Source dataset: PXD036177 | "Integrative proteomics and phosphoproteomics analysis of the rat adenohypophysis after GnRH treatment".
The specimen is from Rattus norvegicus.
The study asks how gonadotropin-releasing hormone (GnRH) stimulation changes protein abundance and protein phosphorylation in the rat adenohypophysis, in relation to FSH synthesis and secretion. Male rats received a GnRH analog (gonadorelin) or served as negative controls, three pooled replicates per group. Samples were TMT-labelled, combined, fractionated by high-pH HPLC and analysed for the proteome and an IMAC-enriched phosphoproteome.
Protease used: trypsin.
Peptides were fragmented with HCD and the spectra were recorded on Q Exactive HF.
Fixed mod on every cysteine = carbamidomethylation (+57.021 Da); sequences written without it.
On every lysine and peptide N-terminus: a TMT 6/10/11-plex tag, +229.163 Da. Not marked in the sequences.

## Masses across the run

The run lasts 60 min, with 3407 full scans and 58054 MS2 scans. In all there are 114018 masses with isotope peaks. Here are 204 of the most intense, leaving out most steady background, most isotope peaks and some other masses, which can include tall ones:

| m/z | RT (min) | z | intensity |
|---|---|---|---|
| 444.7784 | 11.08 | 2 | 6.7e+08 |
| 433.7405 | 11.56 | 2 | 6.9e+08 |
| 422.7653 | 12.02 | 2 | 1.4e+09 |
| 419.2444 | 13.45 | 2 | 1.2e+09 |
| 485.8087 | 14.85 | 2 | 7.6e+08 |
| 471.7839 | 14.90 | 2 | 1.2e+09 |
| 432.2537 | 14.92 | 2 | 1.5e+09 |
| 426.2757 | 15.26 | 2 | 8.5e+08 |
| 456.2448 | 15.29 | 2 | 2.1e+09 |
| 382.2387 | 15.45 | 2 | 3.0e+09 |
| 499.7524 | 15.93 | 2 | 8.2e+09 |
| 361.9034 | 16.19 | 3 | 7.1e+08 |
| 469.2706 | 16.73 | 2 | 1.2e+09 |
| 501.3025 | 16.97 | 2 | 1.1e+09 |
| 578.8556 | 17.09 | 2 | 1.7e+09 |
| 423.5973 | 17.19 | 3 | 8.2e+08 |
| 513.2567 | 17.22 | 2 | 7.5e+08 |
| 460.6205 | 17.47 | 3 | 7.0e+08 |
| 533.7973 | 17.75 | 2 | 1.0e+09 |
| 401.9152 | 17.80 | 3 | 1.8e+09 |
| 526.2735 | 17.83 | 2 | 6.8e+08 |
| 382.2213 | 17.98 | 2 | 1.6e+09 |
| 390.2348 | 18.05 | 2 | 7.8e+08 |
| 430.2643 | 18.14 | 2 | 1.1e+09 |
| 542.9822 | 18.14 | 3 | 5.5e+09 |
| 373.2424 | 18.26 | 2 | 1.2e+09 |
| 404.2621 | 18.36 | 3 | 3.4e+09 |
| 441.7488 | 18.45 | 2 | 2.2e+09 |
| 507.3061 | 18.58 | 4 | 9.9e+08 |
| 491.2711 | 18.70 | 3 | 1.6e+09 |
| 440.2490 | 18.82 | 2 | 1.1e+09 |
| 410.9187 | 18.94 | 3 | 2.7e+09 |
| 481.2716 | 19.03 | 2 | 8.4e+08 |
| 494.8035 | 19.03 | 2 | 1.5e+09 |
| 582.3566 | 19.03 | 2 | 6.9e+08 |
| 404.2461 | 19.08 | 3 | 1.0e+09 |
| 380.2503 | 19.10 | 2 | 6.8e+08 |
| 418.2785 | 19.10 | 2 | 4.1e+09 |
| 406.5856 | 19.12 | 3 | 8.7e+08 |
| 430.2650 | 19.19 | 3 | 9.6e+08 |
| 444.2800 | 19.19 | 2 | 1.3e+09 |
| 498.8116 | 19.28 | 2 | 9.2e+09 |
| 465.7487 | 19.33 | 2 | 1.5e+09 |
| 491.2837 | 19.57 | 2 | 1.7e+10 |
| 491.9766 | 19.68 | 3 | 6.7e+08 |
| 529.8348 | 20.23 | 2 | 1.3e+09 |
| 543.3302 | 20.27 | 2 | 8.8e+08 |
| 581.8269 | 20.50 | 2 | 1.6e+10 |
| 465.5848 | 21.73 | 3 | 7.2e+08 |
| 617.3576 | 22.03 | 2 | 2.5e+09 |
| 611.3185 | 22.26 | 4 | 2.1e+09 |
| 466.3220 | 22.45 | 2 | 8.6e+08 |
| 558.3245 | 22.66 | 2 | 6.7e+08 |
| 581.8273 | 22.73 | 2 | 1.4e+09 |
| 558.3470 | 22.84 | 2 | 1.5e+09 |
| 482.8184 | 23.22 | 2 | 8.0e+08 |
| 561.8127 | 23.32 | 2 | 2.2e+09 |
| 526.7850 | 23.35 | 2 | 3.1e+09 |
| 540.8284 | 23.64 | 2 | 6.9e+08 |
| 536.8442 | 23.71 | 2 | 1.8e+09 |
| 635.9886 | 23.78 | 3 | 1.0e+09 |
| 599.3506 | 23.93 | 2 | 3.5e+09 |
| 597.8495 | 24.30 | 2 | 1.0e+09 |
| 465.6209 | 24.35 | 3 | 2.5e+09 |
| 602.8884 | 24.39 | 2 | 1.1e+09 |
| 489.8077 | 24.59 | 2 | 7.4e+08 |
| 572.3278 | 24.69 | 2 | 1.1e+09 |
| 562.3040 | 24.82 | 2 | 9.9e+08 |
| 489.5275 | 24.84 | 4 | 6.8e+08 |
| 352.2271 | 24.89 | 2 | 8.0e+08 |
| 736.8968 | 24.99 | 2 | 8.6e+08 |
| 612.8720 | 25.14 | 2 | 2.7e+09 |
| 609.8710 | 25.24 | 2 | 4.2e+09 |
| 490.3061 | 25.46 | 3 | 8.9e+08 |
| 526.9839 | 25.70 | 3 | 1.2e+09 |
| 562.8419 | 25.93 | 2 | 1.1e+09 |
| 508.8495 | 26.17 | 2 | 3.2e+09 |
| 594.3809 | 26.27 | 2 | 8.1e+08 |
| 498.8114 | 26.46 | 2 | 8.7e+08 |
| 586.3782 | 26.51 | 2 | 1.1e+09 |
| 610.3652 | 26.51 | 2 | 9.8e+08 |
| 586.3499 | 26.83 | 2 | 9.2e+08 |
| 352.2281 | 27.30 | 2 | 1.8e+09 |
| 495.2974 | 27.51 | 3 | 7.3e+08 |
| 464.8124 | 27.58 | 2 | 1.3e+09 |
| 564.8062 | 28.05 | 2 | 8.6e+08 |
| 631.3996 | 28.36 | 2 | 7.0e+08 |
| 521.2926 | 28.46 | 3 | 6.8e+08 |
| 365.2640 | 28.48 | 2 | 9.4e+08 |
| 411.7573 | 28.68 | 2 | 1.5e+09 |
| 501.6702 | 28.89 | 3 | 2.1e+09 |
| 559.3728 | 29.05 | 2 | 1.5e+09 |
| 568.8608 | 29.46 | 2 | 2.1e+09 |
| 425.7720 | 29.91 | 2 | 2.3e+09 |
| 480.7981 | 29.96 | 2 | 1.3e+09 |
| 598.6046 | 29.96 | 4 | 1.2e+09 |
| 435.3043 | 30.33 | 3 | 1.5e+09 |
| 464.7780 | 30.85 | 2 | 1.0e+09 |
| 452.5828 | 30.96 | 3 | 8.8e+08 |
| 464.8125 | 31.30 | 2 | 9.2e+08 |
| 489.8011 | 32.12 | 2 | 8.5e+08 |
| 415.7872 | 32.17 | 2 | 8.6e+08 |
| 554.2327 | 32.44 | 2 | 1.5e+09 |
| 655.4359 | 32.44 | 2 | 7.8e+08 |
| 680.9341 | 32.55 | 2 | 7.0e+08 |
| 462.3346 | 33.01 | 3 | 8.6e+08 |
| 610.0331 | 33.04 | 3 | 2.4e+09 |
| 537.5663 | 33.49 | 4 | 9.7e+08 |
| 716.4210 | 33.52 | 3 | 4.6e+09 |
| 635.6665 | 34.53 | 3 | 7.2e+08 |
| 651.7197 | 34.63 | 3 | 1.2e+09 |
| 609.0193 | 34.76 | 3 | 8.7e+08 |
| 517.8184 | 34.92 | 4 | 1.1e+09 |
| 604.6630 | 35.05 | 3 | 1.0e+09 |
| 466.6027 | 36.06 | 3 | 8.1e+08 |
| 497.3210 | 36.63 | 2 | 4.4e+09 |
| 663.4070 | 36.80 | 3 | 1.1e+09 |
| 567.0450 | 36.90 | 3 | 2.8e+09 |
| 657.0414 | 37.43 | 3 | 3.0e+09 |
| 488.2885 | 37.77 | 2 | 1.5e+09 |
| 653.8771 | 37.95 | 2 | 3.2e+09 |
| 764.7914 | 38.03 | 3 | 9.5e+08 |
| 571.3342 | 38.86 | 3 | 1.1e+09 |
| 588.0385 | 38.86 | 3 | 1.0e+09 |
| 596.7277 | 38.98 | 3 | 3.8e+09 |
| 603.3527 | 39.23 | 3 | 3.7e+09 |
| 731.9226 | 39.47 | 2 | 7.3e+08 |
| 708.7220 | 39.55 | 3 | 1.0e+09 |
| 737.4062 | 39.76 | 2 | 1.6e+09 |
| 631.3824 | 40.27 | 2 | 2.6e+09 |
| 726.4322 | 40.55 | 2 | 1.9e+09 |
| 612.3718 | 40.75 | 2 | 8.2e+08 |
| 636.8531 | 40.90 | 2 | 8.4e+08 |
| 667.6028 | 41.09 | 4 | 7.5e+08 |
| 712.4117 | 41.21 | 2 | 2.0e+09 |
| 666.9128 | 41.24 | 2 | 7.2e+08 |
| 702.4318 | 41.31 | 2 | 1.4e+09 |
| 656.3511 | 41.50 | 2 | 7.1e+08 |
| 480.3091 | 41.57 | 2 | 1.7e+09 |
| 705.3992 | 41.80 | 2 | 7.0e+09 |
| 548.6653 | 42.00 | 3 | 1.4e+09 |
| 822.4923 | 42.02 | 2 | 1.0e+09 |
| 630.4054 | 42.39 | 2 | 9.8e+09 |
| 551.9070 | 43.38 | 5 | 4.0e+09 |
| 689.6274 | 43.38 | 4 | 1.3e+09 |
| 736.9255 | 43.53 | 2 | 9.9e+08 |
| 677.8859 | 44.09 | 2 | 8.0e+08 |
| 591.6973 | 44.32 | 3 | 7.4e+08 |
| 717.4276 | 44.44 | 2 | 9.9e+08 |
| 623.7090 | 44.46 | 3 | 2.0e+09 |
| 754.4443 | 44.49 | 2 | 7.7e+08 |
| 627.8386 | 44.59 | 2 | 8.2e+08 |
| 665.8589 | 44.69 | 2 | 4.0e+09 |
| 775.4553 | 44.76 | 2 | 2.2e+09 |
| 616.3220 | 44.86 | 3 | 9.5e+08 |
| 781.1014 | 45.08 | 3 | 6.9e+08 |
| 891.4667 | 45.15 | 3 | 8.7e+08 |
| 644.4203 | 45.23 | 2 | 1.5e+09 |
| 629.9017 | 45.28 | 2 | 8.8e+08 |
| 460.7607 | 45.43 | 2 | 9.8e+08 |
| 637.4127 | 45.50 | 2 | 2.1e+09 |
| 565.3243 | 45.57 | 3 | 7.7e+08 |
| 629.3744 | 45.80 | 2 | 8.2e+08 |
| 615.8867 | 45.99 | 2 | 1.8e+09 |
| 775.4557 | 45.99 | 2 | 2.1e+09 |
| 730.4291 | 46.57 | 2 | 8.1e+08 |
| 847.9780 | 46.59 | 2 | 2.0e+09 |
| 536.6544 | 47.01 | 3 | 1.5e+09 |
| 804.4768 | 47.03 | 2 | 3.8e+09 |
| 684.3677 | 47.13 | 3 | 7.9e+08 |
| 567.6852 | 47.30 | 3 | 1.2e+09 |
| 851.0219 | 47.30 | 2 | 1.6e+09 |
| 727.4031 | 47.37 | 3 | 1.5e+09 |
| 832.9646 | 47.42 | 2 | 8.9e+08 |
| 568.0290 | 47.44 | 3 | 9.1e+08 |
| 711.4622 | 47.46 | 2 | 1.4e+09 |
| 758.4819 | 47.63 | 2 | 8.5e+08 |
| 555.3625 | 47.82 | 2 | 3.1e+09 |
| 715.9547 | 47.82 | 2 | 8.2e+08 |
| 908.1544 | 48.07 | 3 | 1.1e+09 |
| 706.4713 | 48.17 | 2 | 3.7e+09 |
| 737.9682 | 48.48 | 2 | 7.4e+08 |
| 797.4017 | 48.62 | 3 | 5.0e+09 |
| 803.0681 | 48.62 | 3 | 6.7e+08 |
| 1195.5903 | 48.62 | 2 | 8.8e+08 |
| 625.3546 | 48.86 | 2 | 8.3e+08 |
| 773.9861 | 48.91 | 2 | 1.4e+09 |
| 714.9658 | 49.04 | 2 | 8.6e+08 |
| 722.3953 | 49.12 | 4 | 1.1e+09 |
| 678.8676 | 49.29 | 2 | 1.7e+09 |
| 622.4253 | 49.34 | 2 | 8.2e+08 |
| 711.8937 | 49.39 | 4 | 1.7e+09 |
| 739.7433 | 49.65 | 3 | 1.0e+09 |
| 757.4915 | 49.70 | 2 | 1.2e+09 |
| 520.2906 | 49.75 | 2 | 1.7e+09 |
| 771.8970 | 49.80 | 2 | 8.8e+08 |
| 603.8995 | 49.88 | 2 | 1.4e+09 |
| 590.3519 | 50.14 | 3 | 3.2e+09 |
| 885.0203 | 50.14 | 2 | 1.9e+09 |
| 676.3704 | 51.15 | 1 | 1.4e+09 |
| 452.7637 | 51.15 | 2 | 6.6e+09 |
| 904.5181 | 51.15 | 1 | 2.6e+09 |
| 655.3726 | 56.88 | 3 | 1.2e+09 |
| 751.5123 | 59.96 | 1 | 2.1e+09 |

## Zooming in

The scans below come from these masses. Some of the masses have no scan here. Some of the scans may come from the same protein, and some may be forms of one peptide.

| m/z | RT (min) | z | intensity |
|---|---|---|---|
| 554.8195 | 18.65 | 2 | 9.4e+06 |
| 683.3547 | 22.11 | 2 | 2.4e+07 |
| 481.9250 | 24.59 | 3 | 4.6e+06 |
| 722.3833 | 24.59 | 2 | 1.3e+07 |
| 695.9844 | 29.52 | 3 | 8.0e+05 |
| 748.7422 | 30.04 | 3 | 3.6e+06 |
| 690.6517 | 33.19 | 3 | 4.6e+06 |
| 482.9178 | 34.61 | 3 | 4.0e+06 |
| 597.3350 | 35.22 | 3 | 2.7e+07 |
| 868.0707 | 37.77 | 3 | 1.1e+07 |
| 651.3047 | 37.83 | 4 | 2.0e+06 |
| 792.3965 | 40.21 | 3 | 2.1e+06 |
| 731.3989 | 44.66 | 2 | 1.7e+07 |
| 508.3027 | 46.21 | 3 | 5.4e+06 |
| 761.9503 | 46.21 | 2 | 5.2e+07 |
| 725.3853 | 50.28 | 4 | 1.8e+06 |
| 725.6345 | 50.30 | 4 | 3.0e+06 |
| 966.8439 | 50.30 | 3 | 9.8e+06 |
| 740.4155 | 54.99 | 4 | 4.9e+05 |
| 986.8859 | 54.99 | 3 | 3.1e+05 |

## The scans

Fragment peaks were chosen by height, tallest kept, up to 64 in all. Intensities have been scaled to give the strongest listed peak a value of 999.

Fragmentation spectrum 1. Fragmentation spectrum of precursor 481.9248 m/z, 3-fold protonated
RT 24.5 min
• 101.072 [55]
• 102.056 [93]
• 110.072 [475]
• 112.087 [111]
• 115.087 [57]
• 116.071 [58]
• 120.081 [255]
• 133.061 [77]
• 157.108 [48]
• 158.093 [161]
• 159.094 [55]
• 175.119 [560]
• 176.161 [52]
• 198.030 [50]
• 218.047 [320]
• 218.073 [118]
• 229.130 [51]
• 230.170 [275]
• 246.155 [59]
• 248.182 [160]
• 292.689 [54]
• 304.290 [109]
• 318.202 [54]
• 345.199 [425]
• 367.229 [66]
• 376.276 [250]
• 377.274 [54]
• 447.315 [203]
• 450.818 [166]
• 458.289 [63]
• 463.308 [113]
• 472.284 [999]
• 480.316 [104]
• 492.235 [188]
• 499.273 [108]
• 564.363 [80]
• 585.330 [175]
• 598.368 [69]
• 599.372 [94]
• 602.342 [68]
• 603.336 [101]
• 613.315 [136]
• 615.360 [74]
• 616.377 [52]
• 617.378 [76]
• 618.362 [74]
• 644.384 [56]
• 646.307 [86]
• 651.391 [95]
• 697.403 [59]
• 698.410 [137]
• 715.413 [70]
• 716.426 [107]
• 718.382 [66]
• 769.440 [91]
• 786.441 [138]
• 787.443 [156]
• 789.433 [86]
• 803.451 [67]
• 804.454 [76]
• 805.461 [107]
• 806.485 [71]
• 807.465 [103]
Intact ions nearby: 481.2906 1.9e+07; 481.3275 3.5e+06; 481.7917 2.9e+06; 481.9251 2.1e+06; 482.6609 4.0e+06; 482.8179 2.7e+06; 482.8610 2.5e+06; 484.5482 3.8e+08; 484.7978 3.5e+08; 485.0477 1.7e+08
Peptide call: DM[+15.9949]PGFSTSK (confidence 99%)
Protein: Isovaleryl-CoA dehydrogenase, mitochondrial (Ivd, P12007)
Annotated peaks: 345.20 is b1; 230.17 is intact tag; 120.08 is imm. F; 376.28 is y1; 492.24 is b2; 463.31 is y2; 651.39 is y4; 646.31 is b4; 564.36 is y3

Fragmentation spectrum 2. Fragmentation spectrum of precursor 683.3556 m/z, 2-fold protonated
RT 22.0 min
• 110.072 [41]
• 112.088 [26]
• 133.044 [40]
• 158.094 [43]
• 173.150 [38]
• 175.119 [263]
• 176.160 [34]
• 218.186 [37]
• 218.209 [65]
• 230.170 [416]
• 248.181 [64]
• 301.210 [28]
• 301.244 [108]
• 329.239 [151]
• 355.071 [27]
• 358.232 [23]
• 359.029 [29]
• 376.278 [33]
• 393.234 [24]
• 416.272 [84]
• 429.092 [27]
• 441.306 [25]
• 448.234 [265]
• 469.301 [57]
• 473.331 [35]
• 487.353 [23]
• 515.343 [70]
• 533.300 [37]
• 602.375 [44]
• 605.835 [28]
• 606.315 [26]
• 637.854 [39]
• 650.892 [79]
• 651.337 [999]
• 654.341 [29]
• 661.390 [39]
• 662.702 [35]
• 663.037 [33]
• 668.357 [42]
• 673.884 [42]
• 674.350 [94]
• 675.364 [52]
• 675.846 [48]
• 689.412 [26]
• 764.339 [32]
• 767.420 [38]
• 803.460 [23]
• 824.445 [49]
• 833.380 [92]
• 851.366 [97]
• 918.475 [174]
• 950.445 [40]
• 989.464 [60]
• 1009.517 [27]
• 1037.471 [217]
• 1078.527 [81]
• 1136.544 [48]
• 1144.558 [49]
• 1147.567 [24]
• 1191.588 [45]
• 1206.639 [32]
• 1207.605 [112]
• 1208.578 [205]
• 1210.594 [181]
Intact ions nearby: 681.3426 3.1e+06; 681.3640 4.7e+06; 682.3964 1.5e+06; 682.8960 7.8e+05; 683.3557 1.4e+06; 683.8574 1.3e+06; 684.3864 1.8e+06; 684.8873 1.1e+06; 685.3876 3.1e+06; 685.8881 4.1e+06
Peptide call: VSVSSGGDCIR (confidence 99%)
Protein: Laminin subunit alpha 2 (Lama2, A0A8I5ZPP7)
Annotated peaks: 230.17 is intact tag; 448.23 is y3; 175.12 is y1; 1037.47 is y10; 918.48 is b8; 329.24 is b1; 301.24 is a1; 851.37 is y8; 674.35 is parent-H2O++; 416.27 is b2; 515.34 is b3; 1191.59 is b10; 602.38 is b4; 158.09 is y1-NH3; 133.04 is imm. C(cam); 950.45 is y9; 764.34 is y7; 112.09 is imm. R-NH3; 689.41 is b5; 487.35 is a3; 803.46 is b7

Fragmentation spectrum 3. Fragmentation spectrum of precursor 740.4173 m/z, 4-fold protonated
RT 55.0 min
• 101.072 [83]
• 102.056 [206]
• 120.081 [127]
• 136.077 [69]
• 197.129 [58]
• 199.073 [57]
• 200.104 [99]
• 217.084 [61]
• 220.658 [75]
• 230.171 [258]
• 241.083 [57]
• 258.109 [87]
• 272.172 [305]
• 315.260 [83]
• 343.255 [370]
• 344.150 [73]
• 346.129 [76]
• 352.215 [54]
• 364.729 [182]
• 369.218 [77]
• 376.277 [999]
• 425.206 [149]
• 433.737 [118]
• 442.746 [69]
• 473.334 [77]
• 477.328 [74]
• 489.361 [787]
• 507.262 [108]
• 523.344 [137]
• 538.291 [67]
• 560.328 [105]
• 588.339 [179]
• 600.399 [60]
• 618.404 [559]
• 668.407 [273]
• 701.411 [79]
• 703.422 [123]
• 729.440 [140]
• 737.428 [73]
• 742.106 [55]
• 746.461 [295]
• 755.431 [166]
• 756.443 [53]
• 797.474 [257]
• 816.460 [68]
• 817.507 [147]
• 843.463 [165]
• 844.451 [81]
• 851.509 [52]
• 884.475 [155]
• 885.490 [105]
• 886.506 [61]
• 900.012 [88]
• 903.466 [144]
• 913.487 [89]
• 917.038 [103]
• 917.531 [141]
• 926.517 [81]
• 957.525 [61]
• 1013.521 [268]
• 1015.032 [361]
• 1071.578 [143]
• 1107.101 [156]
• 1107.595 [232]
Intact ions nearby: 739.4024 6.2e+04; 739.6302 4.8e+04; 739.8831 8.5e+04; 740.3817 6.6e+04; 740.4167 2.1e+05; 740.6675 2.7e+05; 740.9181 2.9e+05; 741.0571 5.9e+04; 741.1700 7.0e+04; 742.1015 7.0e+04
Peptide call: LPPMSEELSDKIDDLAQEIK (confidence 99%)
Protein: Laminin subunit alpha 2 (Lama2, A0A8I5ZPP7)
Annotated peaks: 376.28 is y1; 489.36 is y2; 618.40 is y3; 343.26 is b1; 1015.03 is b14++; 746.46 is y4; 668.41 is b4; 1013.52 is b7; 230.17 is intact tag; 1107.60 is b16++ M+1; 102.06 is imm. E; 364.73 is y4-H2O++; 755.43 is b5; 843.46 is b11++; 1107.10 is b16++; 884.48 is b6; 817.51 is y5; 1071.58 is b15++; 917.53 is y12++ M+1; 729.44 is y4-NH3; 560.33 is int. SDK; 917.04 is y12++; 200.10 is int. AQ; 900.01 is b12++; 258.11 is int. QE; 315.26 is a1; 101.07 is imm. Q; 737.43 is b5-H2O; 217.08 is int. SE; 957.53 is b13++; 600.40 is y3-H2O; 199.07 is int. SE-H2O

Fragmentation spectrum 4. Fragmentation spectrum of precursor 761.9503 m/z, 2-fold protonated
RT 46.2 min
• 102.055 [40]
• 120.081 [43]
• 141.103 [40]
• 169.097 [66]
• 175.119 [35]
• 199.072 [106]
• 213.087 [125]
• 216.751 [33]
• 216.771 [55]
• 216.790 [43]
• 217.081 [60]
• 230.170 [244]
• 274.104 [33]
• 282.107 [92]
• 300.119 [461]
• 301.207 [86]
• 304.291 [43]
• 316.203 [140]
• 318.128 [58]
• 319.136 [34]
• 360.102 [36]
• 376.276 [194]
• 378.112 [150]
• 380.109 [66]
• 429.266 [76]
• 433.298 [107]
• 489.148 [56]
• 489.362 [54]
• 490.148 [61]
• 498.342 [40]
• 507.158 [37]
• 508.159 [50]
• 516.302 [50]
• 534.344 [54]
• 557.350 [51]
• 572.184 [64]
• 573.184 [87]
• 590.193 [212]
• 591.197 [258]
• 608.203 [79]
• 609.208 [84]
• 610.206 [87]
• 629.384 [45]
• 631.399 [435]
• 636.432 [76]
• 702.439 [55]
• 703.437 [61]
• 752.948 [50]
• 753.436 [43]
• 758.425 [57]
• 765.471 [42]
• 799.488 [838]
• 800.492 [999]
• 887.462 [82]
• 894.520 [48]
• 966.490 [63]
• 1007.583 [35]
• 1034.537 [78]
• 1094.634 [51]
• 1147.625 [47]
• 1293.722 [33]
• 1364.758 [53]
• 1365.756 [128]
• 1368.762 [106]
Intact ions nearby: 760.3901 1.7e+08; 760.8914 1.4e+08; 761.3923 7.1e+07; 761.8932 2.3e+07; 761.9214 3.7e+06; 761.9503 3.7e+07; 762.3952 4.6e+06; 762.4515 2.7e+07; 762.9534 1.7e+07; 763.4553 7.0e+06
Peptide call: AQSLEEFIK (confidence 99%)
Protein: Laminin subunit alpha 2 (Lama2, A0A8I5ZPP7)
Annotated peaks: 230.17 is intact tag; 376.28 is y1; 301.21 is b1; 887.46 is b6; 1034.54 is b7; 429.27 is b2; 636.43 is y3; 758.43 is b5; 489.36 is y2; 1094.63 is y7; 516.30 is b3; 752.95 is parent-H2O++; 894.52 is y5; 1147.63 is b8; 629.38 is b4; 120.08 is imm. F; 753.44 is parent-NH3++; 765.47 is y4; 102.06 is imm. E; 1007.58 is y6

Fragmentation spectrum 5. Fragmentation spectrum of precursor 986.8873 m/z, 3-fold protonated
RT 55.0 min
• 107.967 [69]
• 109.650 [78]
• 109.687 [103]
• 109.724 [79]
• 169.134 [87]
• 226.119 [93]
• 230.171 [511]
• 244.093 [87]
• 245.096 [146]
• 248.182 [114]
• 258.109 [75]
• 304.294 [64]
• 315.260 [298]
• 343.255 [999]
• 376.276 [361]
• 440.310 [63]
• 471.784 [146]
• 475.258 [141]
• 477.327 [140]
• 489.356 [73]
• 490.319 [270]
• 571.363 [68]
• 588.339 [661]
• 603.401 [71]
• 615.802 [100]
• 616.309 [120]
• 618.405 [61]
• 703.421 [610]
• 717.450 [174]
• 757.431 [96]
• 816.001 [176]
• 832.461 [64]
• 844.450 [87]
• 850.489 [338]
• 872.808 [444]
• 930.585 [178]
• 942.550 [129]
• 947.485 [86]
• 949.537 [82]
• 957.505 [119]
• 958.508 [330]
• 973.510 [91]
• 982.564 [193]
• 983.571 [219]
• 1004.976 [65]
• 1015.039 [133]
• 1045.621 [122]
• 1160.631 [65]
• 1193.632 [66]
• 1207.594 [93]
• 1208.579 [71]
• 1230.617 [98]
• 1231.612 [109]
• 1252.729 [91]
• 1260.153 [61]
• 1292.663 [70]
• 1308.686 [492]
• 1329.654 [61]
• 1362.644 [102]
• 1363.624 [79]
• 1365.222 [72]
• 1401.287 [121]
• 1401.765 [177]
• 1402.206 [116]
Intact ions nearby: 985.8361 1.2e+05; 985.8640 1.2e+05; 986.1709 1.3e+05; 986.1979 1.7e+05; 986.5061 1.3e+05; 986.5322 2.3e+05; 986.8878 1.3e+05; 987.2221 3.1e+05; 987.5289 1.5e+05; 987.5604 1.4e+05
The same neutral mass as scan 3, at another charge and at about the same time. The peaks in common include scan 3's b1, b13++, b14++, y1, y2 and y3.
Peptide call: LPPMSEELSDKIDDLAQEIK (confidence 90%)
Protein: Laminin subunit alpha 2 (Lama2, A0A8I5ZPP7)
Annotated peaks: 343.26 is b1; 230.17 is intact tag; 1308.69 is y19++; 376.28 is y1; 315.26 is a1; 930.59 is y6; 816.00 is y10++; 1015.04 is b14++; 1045.62 is y7; 957.51 is b13++; 489.36 is y2; 1160.63 is y8; 440.31 is b2; 618.41 is y3; 1260.15 is y18++

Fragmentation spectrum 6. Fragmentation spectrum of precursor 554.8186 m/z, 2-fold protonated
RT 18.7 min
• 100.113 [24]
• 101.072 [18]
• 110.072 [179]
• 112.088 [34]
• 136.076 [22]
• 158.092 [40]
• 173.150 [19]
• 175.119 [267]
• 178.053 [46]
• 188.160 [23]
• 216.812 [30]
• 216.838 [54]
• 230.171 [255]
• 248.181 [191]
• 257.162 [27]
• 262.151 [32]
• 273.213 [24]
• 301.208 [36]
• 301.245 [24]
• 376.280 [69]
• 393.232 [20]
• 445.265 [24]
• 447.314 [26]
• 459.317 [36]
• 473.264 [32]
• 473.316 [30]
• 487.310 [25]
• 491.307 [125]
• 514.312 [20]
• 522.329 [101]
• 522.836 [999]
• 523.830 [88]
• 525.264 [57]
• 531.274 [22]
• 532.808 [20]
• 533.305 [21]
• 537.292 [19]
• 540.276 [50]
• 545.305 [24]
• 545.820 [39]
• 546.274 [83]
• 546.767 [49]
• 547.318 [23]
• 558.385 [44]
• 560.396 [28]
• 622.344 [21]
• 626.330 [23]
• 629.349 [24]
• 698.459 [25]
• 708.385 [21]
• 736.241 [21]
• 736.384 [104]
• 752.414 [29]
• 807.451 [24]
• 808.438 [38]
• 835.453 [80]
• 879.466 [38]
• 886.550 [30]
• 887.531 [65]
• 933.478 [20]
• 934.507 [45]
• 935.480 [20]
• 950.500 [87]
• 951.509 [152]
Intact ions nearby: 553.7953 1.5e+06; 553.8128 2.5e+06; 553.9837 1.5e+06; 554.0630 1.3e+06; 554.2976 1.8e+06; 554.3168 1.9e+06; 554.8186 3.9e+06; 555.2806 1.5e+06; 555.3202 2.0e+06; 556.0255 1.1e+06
Peptide call: ATYGNVVR (confidence 99%)
Protein: Laminin subunit alpha 2 (Lama2, A0A8I5ZPP7)
Annotated peaks: 175.12 is y1; 230.17 is intact tag; 736.38 is b5; 835.45 is b6; 158.09 is y1-NH3; 545.82 is parent-H2O++; 808.44 is y7; 301.21 is b1; 112.09 is imm. R-NH3; 257.16 is y2-NH3; 273.21 is a1; 136.08 is imm. Y; 622.34 is b4; 708.39 is a5

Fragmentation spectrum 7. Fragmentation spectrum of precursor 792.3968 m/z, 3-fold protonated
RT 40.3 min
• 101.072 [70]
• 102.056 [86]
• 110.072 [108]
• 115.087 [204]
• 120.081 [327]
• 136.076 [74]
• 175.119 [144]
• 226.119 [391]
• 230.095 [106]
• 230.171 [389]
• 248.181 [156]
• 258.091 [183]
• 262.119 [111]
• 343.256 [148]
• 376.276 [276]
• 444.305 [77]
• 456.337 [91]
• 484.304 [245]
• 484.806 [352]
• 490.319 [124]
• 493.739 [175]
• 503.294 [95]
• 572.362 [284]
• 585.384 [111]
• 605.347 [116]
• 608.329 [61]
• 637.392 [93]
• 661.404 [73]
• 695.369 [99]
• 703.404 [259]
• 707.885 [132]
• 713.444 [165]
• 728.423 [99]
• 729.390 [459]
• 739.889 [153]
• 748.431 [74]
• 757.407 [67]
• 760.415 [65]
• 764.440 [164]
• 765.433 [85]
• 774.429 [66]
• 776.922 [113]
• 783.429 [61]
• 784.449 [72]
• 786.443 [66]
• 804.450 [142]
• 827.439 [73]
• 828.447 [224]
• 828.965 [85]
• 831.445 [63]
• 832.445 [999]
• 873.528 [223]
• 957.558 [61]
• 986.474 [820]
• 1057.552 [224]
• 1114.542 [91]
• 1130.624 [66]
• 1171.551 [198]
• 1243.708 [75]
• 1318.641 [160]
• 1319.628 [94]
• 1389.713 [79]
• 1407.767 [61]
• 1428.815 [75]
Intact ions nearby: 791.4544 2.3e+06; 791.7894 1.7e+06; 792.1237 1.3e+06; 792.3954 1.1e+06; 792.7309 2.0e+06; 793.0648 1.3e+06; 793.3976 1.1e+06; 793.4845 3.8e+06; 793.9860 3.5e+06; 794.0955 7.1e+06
Peptide call: TIQMEPQFGGAPCPETVQR (confidence 98%)
Protein: Spondin-1 (Spon1, P35446)
Annotated peaks: 832.45 is b5; 986.47 is y8; 729.39 is y6; 226.12 is int. PQ; 230.17 is intact tag; 120.08 is imm. F; 572.36 is b3; 703.40 is b4; 1057.55 is b7; 1171.55 is y11; 258.09 is int. PC; 493.74 is y8++; 175.12 is y1; 804.45 is a5; 262.12 is int. FGG; 230.10 is int. PC-CO; 503.29 is y4; 1114.54 is y10; 102.06 is imm. E; 1389.71 is b11; 444.31 is b2; 101.07 is imm. Q

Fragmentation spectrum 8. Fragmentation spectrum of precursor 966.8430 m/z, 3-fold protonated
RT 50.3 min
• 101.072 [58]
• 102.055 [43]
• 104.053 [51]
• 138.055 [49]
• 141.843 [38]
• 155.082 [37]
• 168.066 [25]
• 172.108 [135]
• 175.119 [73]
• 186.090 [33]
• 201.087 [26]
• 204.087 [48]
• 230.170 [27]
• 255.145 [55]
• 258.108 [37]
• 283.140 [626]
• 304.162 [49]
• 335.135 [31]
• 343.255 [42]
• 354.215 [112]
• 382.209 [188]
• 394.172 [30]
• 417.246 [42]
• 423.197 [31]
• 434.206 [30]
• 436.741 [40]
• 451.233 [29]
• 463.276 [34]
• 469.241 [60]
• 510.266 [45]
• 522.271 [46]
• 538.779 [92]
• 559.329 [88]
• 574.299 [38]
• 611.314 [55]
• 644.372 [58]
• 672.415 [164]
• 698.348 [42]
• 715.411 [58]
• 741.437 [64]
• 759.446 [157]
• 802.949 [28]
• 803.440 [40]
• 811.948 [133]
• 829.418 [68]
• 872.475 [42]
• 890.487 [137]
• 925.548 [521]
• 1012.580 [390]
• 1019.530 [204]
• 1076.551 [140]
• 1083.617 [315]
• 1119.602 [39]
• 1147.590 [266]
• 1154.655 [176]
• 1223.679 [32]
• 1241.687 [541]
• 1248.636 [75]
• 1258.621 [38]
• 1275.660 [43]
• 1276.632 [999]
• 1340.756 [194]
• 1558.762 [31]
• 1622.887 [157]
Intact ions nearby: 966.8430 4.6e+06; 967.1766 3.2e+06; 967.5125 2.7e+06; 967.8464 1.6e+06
Peptide call: ISEISMEGAEPGQVSAASPLANLIER (confidence 99%)
Protein: Laminin subunit alpha 2 (Lama2, A0A8I5ZPP7)
Annotated peaks: 1276.63 is b10; 283.14 is int. PGQ; 1241.69 is y12; 925.55 is y8; 1012.58 is y9; 1083.62 is y10; 1147.59 is b9; 1019.53 is b7; 1340.76 is y13; 382.21 is int. PGQV; 1154.66 is y11; 672.42 is b4; 1622.89 is y16; 759.45 is b5; 1076.55 is b8; 890.49 is b6; 811.95 is y16++; 559.33 is b3; 1248.64 is a10; 175.12 is y1; 741.44 is b5-H2O; 469.24 is int. PGQVS; 715.41 is y6; 101.07 is imm. Q; 644.37 is y5; 104.05 is imm. M; 304.16 is y2; 102.06 is imm. E; 872.48 is b6-H2O; 343.26 is b1; 417.25 is y3; 803.44 is y16-NH3++; 1258.62 is b10-H2O; 258.11 is int. EGA; 155.08 is int. PG; 463.28 is y8++; 1223.68 is y12-H2O; 1558.76 is b13; 802.95 is y16-H2O++; 230.17 is intact tag; 201.09 is int. AE

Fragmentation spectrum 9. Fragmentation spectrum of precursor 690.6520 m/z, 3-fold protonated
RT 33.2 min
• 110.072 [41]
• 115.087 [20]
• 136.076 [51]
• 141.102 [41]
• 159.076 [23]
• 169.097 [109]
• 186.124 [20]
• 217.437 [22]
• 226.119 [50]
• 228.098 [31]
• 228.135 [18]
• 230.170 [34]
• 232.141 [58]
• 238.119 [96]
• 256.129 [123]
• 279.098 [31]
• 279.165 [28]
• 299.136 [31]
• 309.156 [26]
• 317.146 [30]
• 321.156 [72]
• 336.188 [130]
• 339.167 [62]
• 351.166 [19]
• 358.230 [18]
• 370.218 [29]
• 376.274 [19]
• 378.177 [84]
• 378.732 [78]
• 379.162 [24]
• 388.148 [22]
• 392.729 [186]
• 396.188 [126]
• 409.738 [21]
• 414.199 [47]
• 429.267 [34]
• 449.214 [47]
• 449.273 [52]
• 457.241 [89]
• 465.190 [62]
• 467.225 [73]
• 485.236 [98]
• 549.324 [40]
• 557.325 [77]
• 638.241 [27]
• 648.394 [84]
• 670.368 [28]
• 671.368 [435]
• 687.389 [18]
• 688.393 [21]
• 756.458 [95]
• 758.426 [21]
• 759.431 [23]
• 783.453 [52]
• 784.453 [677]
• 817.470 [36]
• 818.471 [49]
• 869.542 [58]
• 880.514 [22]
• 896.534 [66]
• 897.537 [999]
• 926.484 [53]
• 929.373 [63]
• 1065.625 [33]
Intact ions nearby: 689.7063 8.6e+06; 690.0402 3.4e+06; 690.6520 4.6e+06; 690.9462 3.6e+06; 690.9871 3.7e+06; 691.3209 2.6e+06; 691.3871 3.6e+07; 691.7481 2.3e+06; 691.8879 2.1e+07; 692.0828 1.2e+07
Peptide call: FTAVYDAGSPGHMCDGR (confidence 90%)
Protein: Laminin subunit alpha 2 (Lama2, A0A8I5ZPP7)
Annotated peaks: 648.39 is b4; 929.37 is y8; 465.19 is y8++; 232.14 is y2; 926.48 is b6; 136.08 is imm. Y; 110.07 is imm. H; 549.32 is b3; 230.17 is intact tag; 638.24 is y5

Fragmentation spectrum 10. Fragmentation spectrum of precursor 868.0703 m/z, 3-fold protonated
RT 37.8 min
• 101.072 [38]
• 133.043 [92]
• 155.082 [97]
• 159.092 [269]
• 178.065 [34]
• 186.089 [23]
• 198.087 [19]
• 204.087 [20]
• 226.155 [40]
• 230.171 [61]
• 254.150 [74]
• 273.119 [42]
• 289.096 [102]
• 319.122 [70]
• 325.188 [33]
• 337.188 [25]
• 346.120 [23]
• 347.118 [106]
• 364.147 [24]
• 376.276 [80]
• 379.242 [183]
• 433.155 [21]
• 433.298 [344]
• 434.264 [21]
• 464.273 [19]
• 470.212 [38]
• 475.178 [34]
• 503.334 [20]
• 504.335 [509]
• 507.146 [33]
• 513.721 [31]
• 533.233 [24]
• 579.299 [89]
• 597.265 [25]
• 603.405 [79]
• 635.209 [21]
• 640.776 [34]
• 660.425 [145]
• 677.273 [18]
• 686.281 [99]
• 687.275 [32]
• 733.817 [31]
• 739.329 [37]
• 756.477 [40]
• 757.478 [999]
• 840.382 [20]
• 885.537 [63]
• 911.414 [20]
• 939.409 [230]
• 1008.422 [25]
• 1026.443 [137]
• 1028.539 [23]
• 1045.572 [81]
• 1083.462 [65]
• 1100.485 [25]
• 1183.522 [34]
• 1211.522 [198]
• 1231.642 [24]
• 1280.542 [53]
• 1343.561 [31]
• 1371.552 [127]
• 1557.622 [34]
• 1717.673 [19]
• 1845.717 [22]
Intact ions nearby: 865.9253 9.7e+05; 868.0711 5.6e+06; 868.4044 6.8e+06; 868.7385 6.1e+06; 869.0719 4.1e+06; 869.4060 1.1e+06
Peptide call: SFDCEASGQCWCQPGVAGK (confidence 99%)
Protein: Laminin subunit alpha 2 (Lama2, A0A8I5ZPP7)
Annotated peaks: 757.48 is y6; 504.34 is y3; 433.30 is y2; 159.09 is imm. W; 939.41 is b6; 1211.52 is b9; 379.24 is y6++; 660.43 is y5; 1026.44 is b7; 1371.55 is b10; 347.12 is int. CW; 289.10 is int. QC; 155.08 is int. PG; 133.04 is imm. C(cam); 579.30 is b3; 1045.57 is y8; 376.28 is y1; 603.41 is y4; 254.15 is int. PGV; 319.12 is int. CW-CO; 1083.46 is b8; 885.54 is y7; 230.17 is intact tag; 273.12 is int. SGQ; 101.07 is imm. Q; 739.33 is b4; 1183.52 is a9; 1557.62 is b11; 475.18 is int. QCW; 507.15 is int. CWC; 325.19 is int. PGVA; 1343.56 is a10; 1008.42 is b7-H2O; 1231.64 is y9; 186.09 is int. GQ; 1028.54 is y8-NH3; 346.12 is int. GQC; 1845.72 is b13; 635.21 is int. QCWC; 911.41 is a6; 464.27 is b2; 1717.67 is b12

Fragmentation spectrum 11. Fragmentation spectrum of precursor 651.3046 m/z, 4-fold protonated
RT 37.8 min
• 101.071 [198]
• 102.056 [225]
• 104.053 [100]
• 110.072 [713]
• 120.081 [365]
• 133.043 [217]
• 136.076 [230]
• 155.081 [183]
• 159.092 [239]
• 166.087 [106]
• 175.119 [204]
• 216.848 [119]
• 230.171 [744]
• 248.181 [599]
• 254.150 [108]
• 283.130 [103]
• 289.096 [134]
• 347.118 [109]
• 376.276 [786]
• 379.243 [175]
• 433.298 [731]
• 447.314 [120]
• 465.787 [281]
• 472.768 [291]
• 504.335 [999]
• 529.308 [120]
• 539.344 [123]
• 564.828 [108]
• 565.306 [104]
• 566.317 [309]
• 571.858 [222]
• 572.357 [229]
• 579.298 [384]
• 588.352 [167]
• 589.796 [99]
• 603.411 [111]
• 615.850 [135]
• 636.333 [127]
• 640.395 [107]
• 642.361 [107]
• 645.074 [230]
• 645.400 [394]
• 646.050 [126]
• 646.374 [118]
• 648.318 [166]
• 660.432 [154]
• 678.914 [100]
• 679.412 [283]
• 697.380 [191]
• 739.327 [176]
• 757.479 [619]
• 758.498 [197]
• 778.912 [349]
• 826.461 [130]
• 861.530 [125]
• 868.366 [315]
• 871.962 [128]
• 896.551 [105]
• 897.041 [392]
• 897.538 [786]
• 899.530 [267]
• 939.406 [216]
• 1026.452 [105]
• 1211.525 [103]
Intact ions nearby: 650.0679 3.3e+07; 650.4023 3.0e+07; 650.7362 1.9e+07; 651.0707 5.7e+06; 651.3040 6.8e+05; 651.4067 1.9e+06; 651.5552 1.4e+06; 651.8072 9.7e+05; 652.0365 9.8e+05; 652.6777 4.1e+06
The same neutral mass as scan 10, at another charge and at about the same time. The peaks in common include that scan's b9, y1, y2, y3, y4, y5, y6 and y6++.
Peptide call: SFDCEASGQCWCQPGVAGK (confidence 99%)
Protein: Laminin subunit alpha 2 (Lama2, A0A8I5ZPP7)
Annotated peaks: 504.34 is y3; 376.28 is y1; 230.17 is intact tag; 433.30 is y2; 757.48 is y6; 579.30 is b3; 120.08 is imm. F; 868.37 is b5; 159.09 is imm. W; 102.06 is imm. E; 133.04 is imm. C(cam); 939.41 is b6; 101.07 is imm. Q; 739.33 is b4; 379.24 is y6++; 660.43 is y5; 603.41 is y4; 254.15 is int. PGV; 1026.45 is b7; 1211.53 is b9

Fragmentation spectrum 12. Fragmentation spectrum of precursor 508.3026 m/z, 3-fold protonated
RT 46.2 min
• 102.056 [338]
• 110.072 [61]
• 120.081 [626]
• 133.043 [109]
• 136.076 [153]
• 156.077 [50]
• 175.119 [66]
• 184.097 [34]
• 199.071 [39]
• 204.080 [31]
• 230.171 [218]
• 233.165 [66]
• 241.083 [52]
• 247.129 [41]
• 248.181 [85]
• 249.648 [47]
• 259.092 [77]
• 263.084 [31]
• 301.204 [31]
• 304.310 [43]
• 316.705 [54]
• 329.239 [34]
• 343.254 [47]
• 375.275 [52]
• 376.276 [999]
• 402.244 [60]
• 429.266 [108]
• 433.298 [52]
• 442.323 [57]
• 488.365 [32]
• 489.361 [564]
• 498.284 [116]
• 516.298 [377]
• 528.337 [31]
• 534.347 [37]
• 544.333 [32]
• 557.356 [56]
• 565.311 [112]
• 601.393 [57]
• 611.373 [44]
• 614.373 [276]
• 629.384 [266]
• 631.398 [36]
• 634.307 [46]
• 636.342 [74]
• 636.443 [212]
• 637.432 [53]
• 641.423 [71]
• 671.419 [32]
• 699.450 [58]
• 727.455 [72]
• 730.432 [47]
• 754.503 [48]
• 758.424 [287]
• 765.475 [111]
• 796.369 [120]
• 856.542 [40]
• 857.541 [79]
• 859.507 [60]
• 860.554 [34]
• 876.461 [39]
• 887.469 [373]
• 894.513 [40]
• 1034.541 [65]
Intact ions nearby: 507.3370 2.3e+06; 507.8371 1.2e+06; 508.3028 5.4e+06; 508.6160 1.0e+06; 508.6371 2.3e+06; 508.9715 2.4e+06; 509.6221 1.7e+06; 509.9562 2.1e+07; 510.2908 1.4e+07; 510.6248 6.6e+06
The same neutral mass as scan 4, in a different charge state and at about the same time. The peaks in common include scan 4's b4, b5, b6, b7, y1, y2, y4 and y5.
Peptide call: AQSLEEFIK (confidence 99%)
Protein: Laminin subunit alpha 2 (Lama2, A0A8I5ZPP7)
Annotated peaks: 376.28 is y1; 120.08 is imm. F; 489.36 is y2; 516.30 is b3; 887.47 is b6; 102.06 is imm. E; 758.42 is b5; 629.38 is b4; 230.17 is intact tag; 498.28 is b3-H2O; 765.48 is y4; 429.27 is b2; 259.09 is int. EE; 1034.54 is b7; 241.08 is int. EE-H2O; 730.43 is a5; 611.37 is b4-H2O; 894.51 is y5; 301.20 is b1

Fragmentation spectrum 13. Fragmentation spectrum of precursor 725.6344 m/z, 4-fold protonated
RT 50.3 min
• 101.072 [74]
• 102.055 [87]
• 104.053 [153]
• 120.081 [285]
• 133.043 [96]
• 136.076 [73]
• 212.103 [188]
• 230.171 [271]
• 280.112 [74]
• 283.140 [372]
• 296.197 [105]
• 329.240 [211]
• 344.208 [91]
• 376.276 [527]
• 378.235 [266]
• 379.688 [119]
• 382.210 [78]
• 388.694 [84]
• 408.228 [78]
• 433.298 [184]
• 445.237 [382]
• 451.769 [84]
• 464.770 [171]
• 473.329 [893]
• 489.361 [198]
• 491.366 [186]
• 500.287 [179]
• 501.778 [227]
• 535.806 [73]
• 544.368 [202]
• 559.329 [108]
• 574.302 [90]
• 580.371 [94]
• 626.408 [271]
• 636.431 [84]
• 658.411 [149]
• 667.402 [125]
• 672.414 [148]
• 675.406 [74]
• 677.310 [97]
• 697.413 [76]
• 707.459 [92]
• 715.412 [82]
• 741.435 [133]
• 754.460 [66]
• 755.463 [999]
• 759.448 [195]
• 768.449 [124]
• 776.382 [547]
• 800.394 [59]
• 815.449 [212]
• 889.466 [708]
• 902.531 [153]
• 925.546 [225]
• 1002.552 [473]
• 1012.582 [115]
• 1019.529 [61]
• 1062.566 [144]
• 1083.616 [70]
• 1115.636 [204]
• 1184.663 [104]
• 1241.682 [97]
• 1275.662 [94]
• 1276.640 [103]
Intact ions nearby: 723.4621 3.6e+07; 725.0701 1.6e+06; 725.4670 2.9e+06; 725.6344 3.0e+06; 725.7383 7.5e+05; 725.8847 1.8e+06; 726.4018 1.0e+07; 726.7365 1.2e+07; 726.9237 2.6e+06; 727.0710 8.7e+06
Peptide call: ISEISMEGAEPGQVSAASPLANLIER picked at isotope +1 (confidence 90%)
Protein: Laminin subunit alpha 2 (Lama2, A0A8I5ZPP7)
Annotated peaks: 230.17 is intact tag; 925.55 is y8; 759.45 is b5; 104.05 is imm. M; 672.41 is b4; 741.44 is b5-H2O; 1012.58 is y9; 559.33 is b3; 1276.64 is b10; 1241.68 is y12; 102.06 is imm. E; 715.41 is y6; 101.07 is imm. Q; 1083.62 is y10; 1019.53 is b7

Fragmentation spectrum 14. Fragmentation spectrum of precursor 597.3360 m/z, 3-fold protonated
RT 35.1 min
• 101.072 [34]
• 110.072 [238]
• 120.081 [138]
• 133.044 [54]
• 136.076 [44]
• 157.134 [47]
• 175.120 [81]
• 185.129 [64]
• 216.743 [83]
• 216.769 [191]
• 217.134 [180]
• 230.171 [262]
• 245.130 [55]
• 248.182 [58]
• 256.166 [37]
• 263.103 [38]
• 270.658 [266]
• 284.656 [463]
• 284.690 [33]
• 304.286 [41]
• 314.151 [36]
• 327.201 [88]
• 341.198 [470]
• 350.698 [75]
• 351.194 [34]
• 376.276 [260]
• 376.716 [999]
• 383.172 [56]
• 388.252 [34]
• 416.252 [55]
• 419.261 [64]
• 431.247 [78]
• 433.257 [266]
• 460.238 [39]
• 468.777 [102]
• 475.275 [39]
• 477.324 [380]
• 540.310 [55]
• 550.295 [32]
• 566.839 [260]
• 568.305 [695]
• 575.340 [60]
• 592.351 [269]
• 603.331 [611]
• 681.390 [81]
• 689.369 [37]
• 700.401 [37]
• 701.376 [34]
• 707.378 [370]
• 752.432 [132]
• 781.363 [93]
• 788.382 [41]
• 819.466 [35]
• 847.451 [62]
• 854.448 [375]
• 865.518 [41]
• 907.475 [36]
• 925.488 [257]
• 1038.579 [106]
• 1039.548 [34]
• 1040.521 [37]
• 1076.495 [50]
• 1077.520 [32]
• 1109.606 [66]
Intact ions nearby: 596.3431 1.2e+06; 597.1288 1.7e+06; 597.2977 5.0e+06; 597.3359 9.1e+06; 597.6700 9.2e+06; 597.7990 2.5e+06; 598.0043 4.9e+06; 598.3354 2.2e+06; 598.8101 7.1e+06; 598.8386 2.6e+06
Peptide call: NSHIALAFDDTK (confidence 99%)
Protein: Laminin subunit alpha 2 (Lama2, A0A8I5ZPP7)
Annotated peaks: 376.72 is b5++; 568.31 is b3; 603.33 is y9-NH3++; 341.20 is b4++; 284.66 is b3++; 477.32 is y2; 854.45 is y5; 707.38 is y4; 592.35 is y3; 433.26 is b6++; 230.17 is intact tag; 376.28 is y1; 925.49 is y6; 110.07 is imm. H; 120.08 is imm. F; 752.43 is b5; 468.78 is b7++; 681.39 is b4; 431.25 is b2; 1109.61 is y8; 185.13 is int. IA; 540.31 is a3; 157.13 is int. IA-CO; 865.52 is b6; 263.10 is int. FD; 256.17 is int. ALA; 689.37 is y4-H2O; 907.48 is y6-H2O; 550.30 is b3-H2O

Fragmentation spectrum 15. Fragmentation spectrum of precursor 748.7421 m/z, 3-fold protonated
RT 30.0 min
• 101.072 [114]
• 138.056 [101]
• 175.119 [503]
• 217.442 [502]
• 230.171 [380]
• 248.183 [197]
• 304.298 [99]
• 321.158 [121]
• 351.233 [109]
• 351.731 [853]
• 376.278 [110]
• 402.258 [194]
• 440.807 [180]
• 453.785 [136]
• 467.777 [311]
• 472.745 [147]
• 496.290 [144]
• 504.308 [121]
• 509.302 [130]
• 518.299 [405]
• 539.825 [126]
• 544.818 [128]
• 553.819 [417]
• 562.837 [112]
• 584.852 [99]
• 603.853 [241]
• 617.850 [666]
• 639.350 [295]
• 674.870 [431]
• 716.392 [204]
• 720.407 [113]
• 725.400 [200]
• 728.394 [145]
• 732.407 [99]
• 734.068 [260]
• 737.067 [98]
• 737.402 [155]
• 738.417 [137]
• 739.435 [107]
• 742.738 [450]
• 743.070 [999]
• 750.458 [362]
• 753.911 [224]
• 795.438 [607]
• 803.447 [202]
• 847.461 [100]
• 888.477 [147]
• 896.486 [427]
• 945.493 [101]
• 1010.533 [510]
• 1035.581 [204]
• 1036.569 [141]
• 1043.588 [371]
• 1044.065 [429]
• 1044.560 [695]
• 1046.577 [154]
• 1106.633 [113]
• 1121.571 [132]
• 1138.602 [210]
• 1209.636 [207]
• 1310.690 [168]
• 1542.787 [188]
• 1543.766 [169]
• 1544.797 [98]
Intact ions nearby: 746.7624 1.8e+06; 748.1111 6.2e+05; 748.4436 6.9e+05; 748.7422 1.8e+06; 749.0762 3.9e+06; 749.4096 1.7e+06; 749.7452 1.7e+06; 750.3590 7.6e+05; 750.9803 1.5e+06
Peptide call: KDTMTAQNTGVSTLYR (confidence 99%)
Protein: Catenin delta 2 (Ctnnd2, F1M787)
Annotated peaks: 743.07 is parent-NH3+++; 351.73 is b2++; 617.85 is b7++; 795.44 is y7; 1010.53 is y9; 175.12 is y1; 742.74 is parent-H2O+++; 674.87 is b8++; 896.49 is y8; 553.82 is b6++; 518.30 is b5++; 230.17 is intact tag; 467.78 is b4++; 639.35 is y5; 753.91 is b10++; 1138.60 is y10; 1209.64 is y11; 716.39 is b9-H2O++; 1035.58 is b5; 803.45 is b11++; 725.40 is b9++; 402.26 is b3++; 1542.79 is y14; 1310.69 is y12; 888.48 is b13-H2O++; 738.42 is y6; 1121.57 is y10-NH3; 509.30 is b5-H2O++; 544.82 is b6-H2O++; 321.16 is y2-NH3; 101.07 is imm. Q; 720.41 is y6-H2O; 1106.63 is b6

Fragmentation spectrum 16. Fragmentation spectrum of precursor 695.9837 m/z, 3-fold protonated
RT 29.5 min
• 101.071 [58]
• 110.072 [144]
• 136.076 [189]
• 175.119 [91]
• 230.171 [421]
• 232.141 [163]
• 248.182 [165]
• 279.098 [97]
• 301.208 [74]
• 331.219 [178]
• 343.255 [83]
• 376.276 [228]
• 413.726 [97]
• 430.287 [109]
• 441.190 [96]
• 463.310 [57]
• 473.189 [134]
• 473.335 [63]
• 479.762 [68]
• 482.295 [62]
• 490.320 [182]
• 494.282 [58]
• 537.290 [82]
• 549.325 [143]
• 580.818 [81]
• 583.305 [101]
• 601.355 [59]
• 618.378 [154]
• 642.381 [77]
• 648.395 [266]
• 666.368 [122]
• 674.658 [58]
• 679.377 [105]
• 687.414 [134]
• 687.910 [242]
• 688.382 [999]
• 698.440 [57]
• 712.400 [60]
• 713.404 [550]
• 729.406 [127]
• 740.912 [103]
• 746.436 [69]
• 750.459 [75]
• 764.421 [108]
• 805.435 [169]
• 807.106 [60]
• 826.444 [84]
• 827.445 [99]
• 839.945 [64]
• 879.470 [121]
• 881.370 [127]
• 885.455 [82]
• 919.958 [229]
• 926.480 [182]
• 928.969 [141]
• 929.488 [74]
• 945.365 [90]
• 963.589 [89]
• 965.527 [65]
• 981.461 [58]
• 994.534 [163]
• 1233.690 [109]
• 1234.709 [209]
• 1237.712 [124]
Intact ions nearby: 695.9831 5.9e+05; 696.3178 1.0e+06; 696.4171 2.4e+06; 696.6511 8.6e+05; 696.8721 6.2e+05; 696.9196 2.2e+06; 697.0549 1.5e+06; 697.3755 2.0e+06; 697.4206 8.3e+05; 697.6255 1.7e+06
Against scan 9, this peptide measures about 16.00 Da heavier. Recurring here: scan 9's b3, b4, b6 and y2. Shifted by that mass, divided by the ion's charge: scan 9's y8 to 945.37, y8++ to 473.19.
Peptide call: FTAVYDAGSPGHM[+15.9949]CDGR (confidence 90%)
Protein: Laminin subunit alpha 2 (Lama2, A0A8I5ZPP7)
Annotated peaks: 230.17 is intact tag; 648.40 is b4; 136.08 is imm. Y; 926.48 is b6; 232.14 is y2; 110.07 is imm. H; 549.33 is b3; 473.19 is y8++; 881.37 is y8-CH4SO; 441.19 is y8-CH4SO++; 175.12 is y1; 945.37 is y8

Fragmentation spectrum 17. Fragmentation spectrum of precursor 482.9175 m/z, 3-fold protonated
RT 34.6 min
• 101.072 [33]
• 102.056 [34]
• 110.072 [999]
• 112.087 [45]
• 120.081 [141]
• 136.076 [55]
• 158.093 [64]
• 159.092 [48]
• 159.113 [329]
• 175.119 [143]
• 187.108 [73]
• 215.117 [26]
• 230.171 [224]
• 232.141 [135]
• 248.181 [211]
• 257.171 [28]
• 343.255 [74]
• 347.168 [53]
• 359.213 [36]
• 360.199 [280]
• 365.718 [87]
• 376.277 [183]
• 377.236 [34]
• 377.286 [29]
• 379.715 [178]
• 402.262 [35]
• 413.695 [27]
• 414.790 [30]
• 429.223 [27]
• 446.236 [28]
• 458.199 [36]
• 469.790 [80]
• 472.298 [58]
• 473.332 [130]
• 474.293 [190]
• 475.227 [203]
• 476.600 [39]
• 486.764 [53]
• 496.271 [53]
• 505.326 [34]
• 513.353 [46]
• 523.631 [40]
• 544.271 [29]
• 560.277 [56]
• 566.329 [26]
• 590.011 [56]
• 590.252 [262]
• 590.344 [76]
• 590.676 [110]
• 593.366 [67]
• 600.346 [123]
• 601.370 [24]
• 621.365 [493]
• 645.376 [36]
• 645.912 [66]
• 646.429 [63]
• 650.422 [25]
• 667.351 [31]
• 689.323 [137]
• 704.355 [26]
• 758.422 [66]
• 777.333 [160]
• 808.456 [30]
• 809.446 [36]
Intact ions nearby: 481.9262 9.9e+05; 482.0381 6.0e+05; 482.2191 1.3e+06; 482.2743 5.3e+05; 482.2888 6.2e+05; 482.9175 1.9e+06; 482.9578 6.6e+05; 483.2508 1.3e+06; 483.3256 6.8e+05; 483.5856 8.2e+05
Peptide call: LMFHVDN[+0.9840]GAGR (confidence 99%)
Protein: Laminin subunit alpha 2 (Lama2, A0A8I5ZPP7)
Annotated peaks: 110.07 is imm. H; 621.37 is b3; 360.20 is y4; 590.25 is y6; 230.17 is intact tag; 475.23 is y5; 474.29 is b2; 379.72 is b4++; 175.12 is y1; 120.08 is imm. F; 689.32 is y7; 232.14 is y2; 343.26 is b1; 593.37 is a3; 758.42 is b4; 158.09 is y1-NH3; 486.76 is b6++; 112.09 is imm. R-NH3; 458.20 is y5-NH3; 544.27 is b7++; 413.70 is y8++; 215.12 is y2-NH3

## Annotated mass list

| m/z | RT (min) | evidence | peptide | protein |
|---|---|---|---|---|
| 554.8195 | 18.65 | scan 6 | ATYGNVVR | Lama2 |
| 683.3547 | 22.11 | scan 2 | VSVSSGGDCIR | Lama2 |
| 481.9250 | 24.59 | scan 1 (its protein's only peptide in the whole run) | DM[+15.9949]PGFSTSK | Ivd (rests on one peptide) |
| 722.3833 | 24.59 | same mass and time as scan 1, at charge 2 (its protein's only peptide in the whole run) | DM[+15.9949]PGFSTSK | Ivd (rests on one peptide) |
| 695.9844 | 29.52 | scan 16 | FTAVYDAGSPGHM[+15.9949]CDGR | Lama2 |
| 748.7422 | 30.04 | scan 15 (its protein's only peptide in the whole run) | KDTMTAQNTGVSTLYR | Ctnnd2 (rests on one peptide) |
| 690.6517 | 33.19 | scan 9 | FTAVYDAGSPGHMCDGR | Lama2 |
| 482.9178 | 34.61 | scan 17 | LMFHVDN[+0.9840]GAGR | Lama2 |
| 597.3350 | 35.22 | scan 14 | NSHIALAFDDTK | Lama2 |
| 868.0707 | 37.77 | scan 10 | SFDCEASGQCWCQPGVAGK | Lama2 |
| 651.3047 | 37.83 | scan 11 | SFDCEASGQCWCQPGVAGK | Lama2 |
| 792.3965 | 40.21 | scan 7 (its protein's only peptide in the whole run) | TIQMEPQFGGAPCPETVQR | Spon1 (rests on one peptide) |
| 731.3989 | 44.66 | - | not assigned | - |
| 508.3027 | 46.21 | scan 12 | AQSLEEFIK | Lama2 |
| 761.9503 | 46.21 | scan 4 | AQSLEEFIK | Lama2 |
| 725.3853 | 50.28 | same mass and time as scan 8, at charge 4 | ISEISMEGAEPGQVSAASPLANLIER | Lama2 |
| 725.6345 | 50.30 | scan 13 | ISEISMEGAEPGQVSAASPLANLIER picked at isotope +1 | Lama2 |
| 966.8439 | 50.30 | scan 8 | ISEISMEGAEPGQVSAASPLANLIER | Lama2 |
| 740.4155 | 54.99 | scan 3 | LPPMSEELSDKIDDLAQEIK | Lama2 |
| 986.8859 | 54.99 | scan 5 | LPPMSEELSDKIDDLAQEIK | Lama2 |

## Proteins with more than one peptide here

- Scans 2, 3, 4, 5, 6, 8, 9, 10, 11, 12, 13, 14, 16 and 17: 9 peptides of Laminin subunit alpha 2 (Lama2, A0A8I5ZPP7). These scans cover residues 1063-1081, 1430-1437, 1441-1466, 1762-1770, 1950-1969, 2231-2241, 2852-2863 and 3078-3105 of its 3203 residues.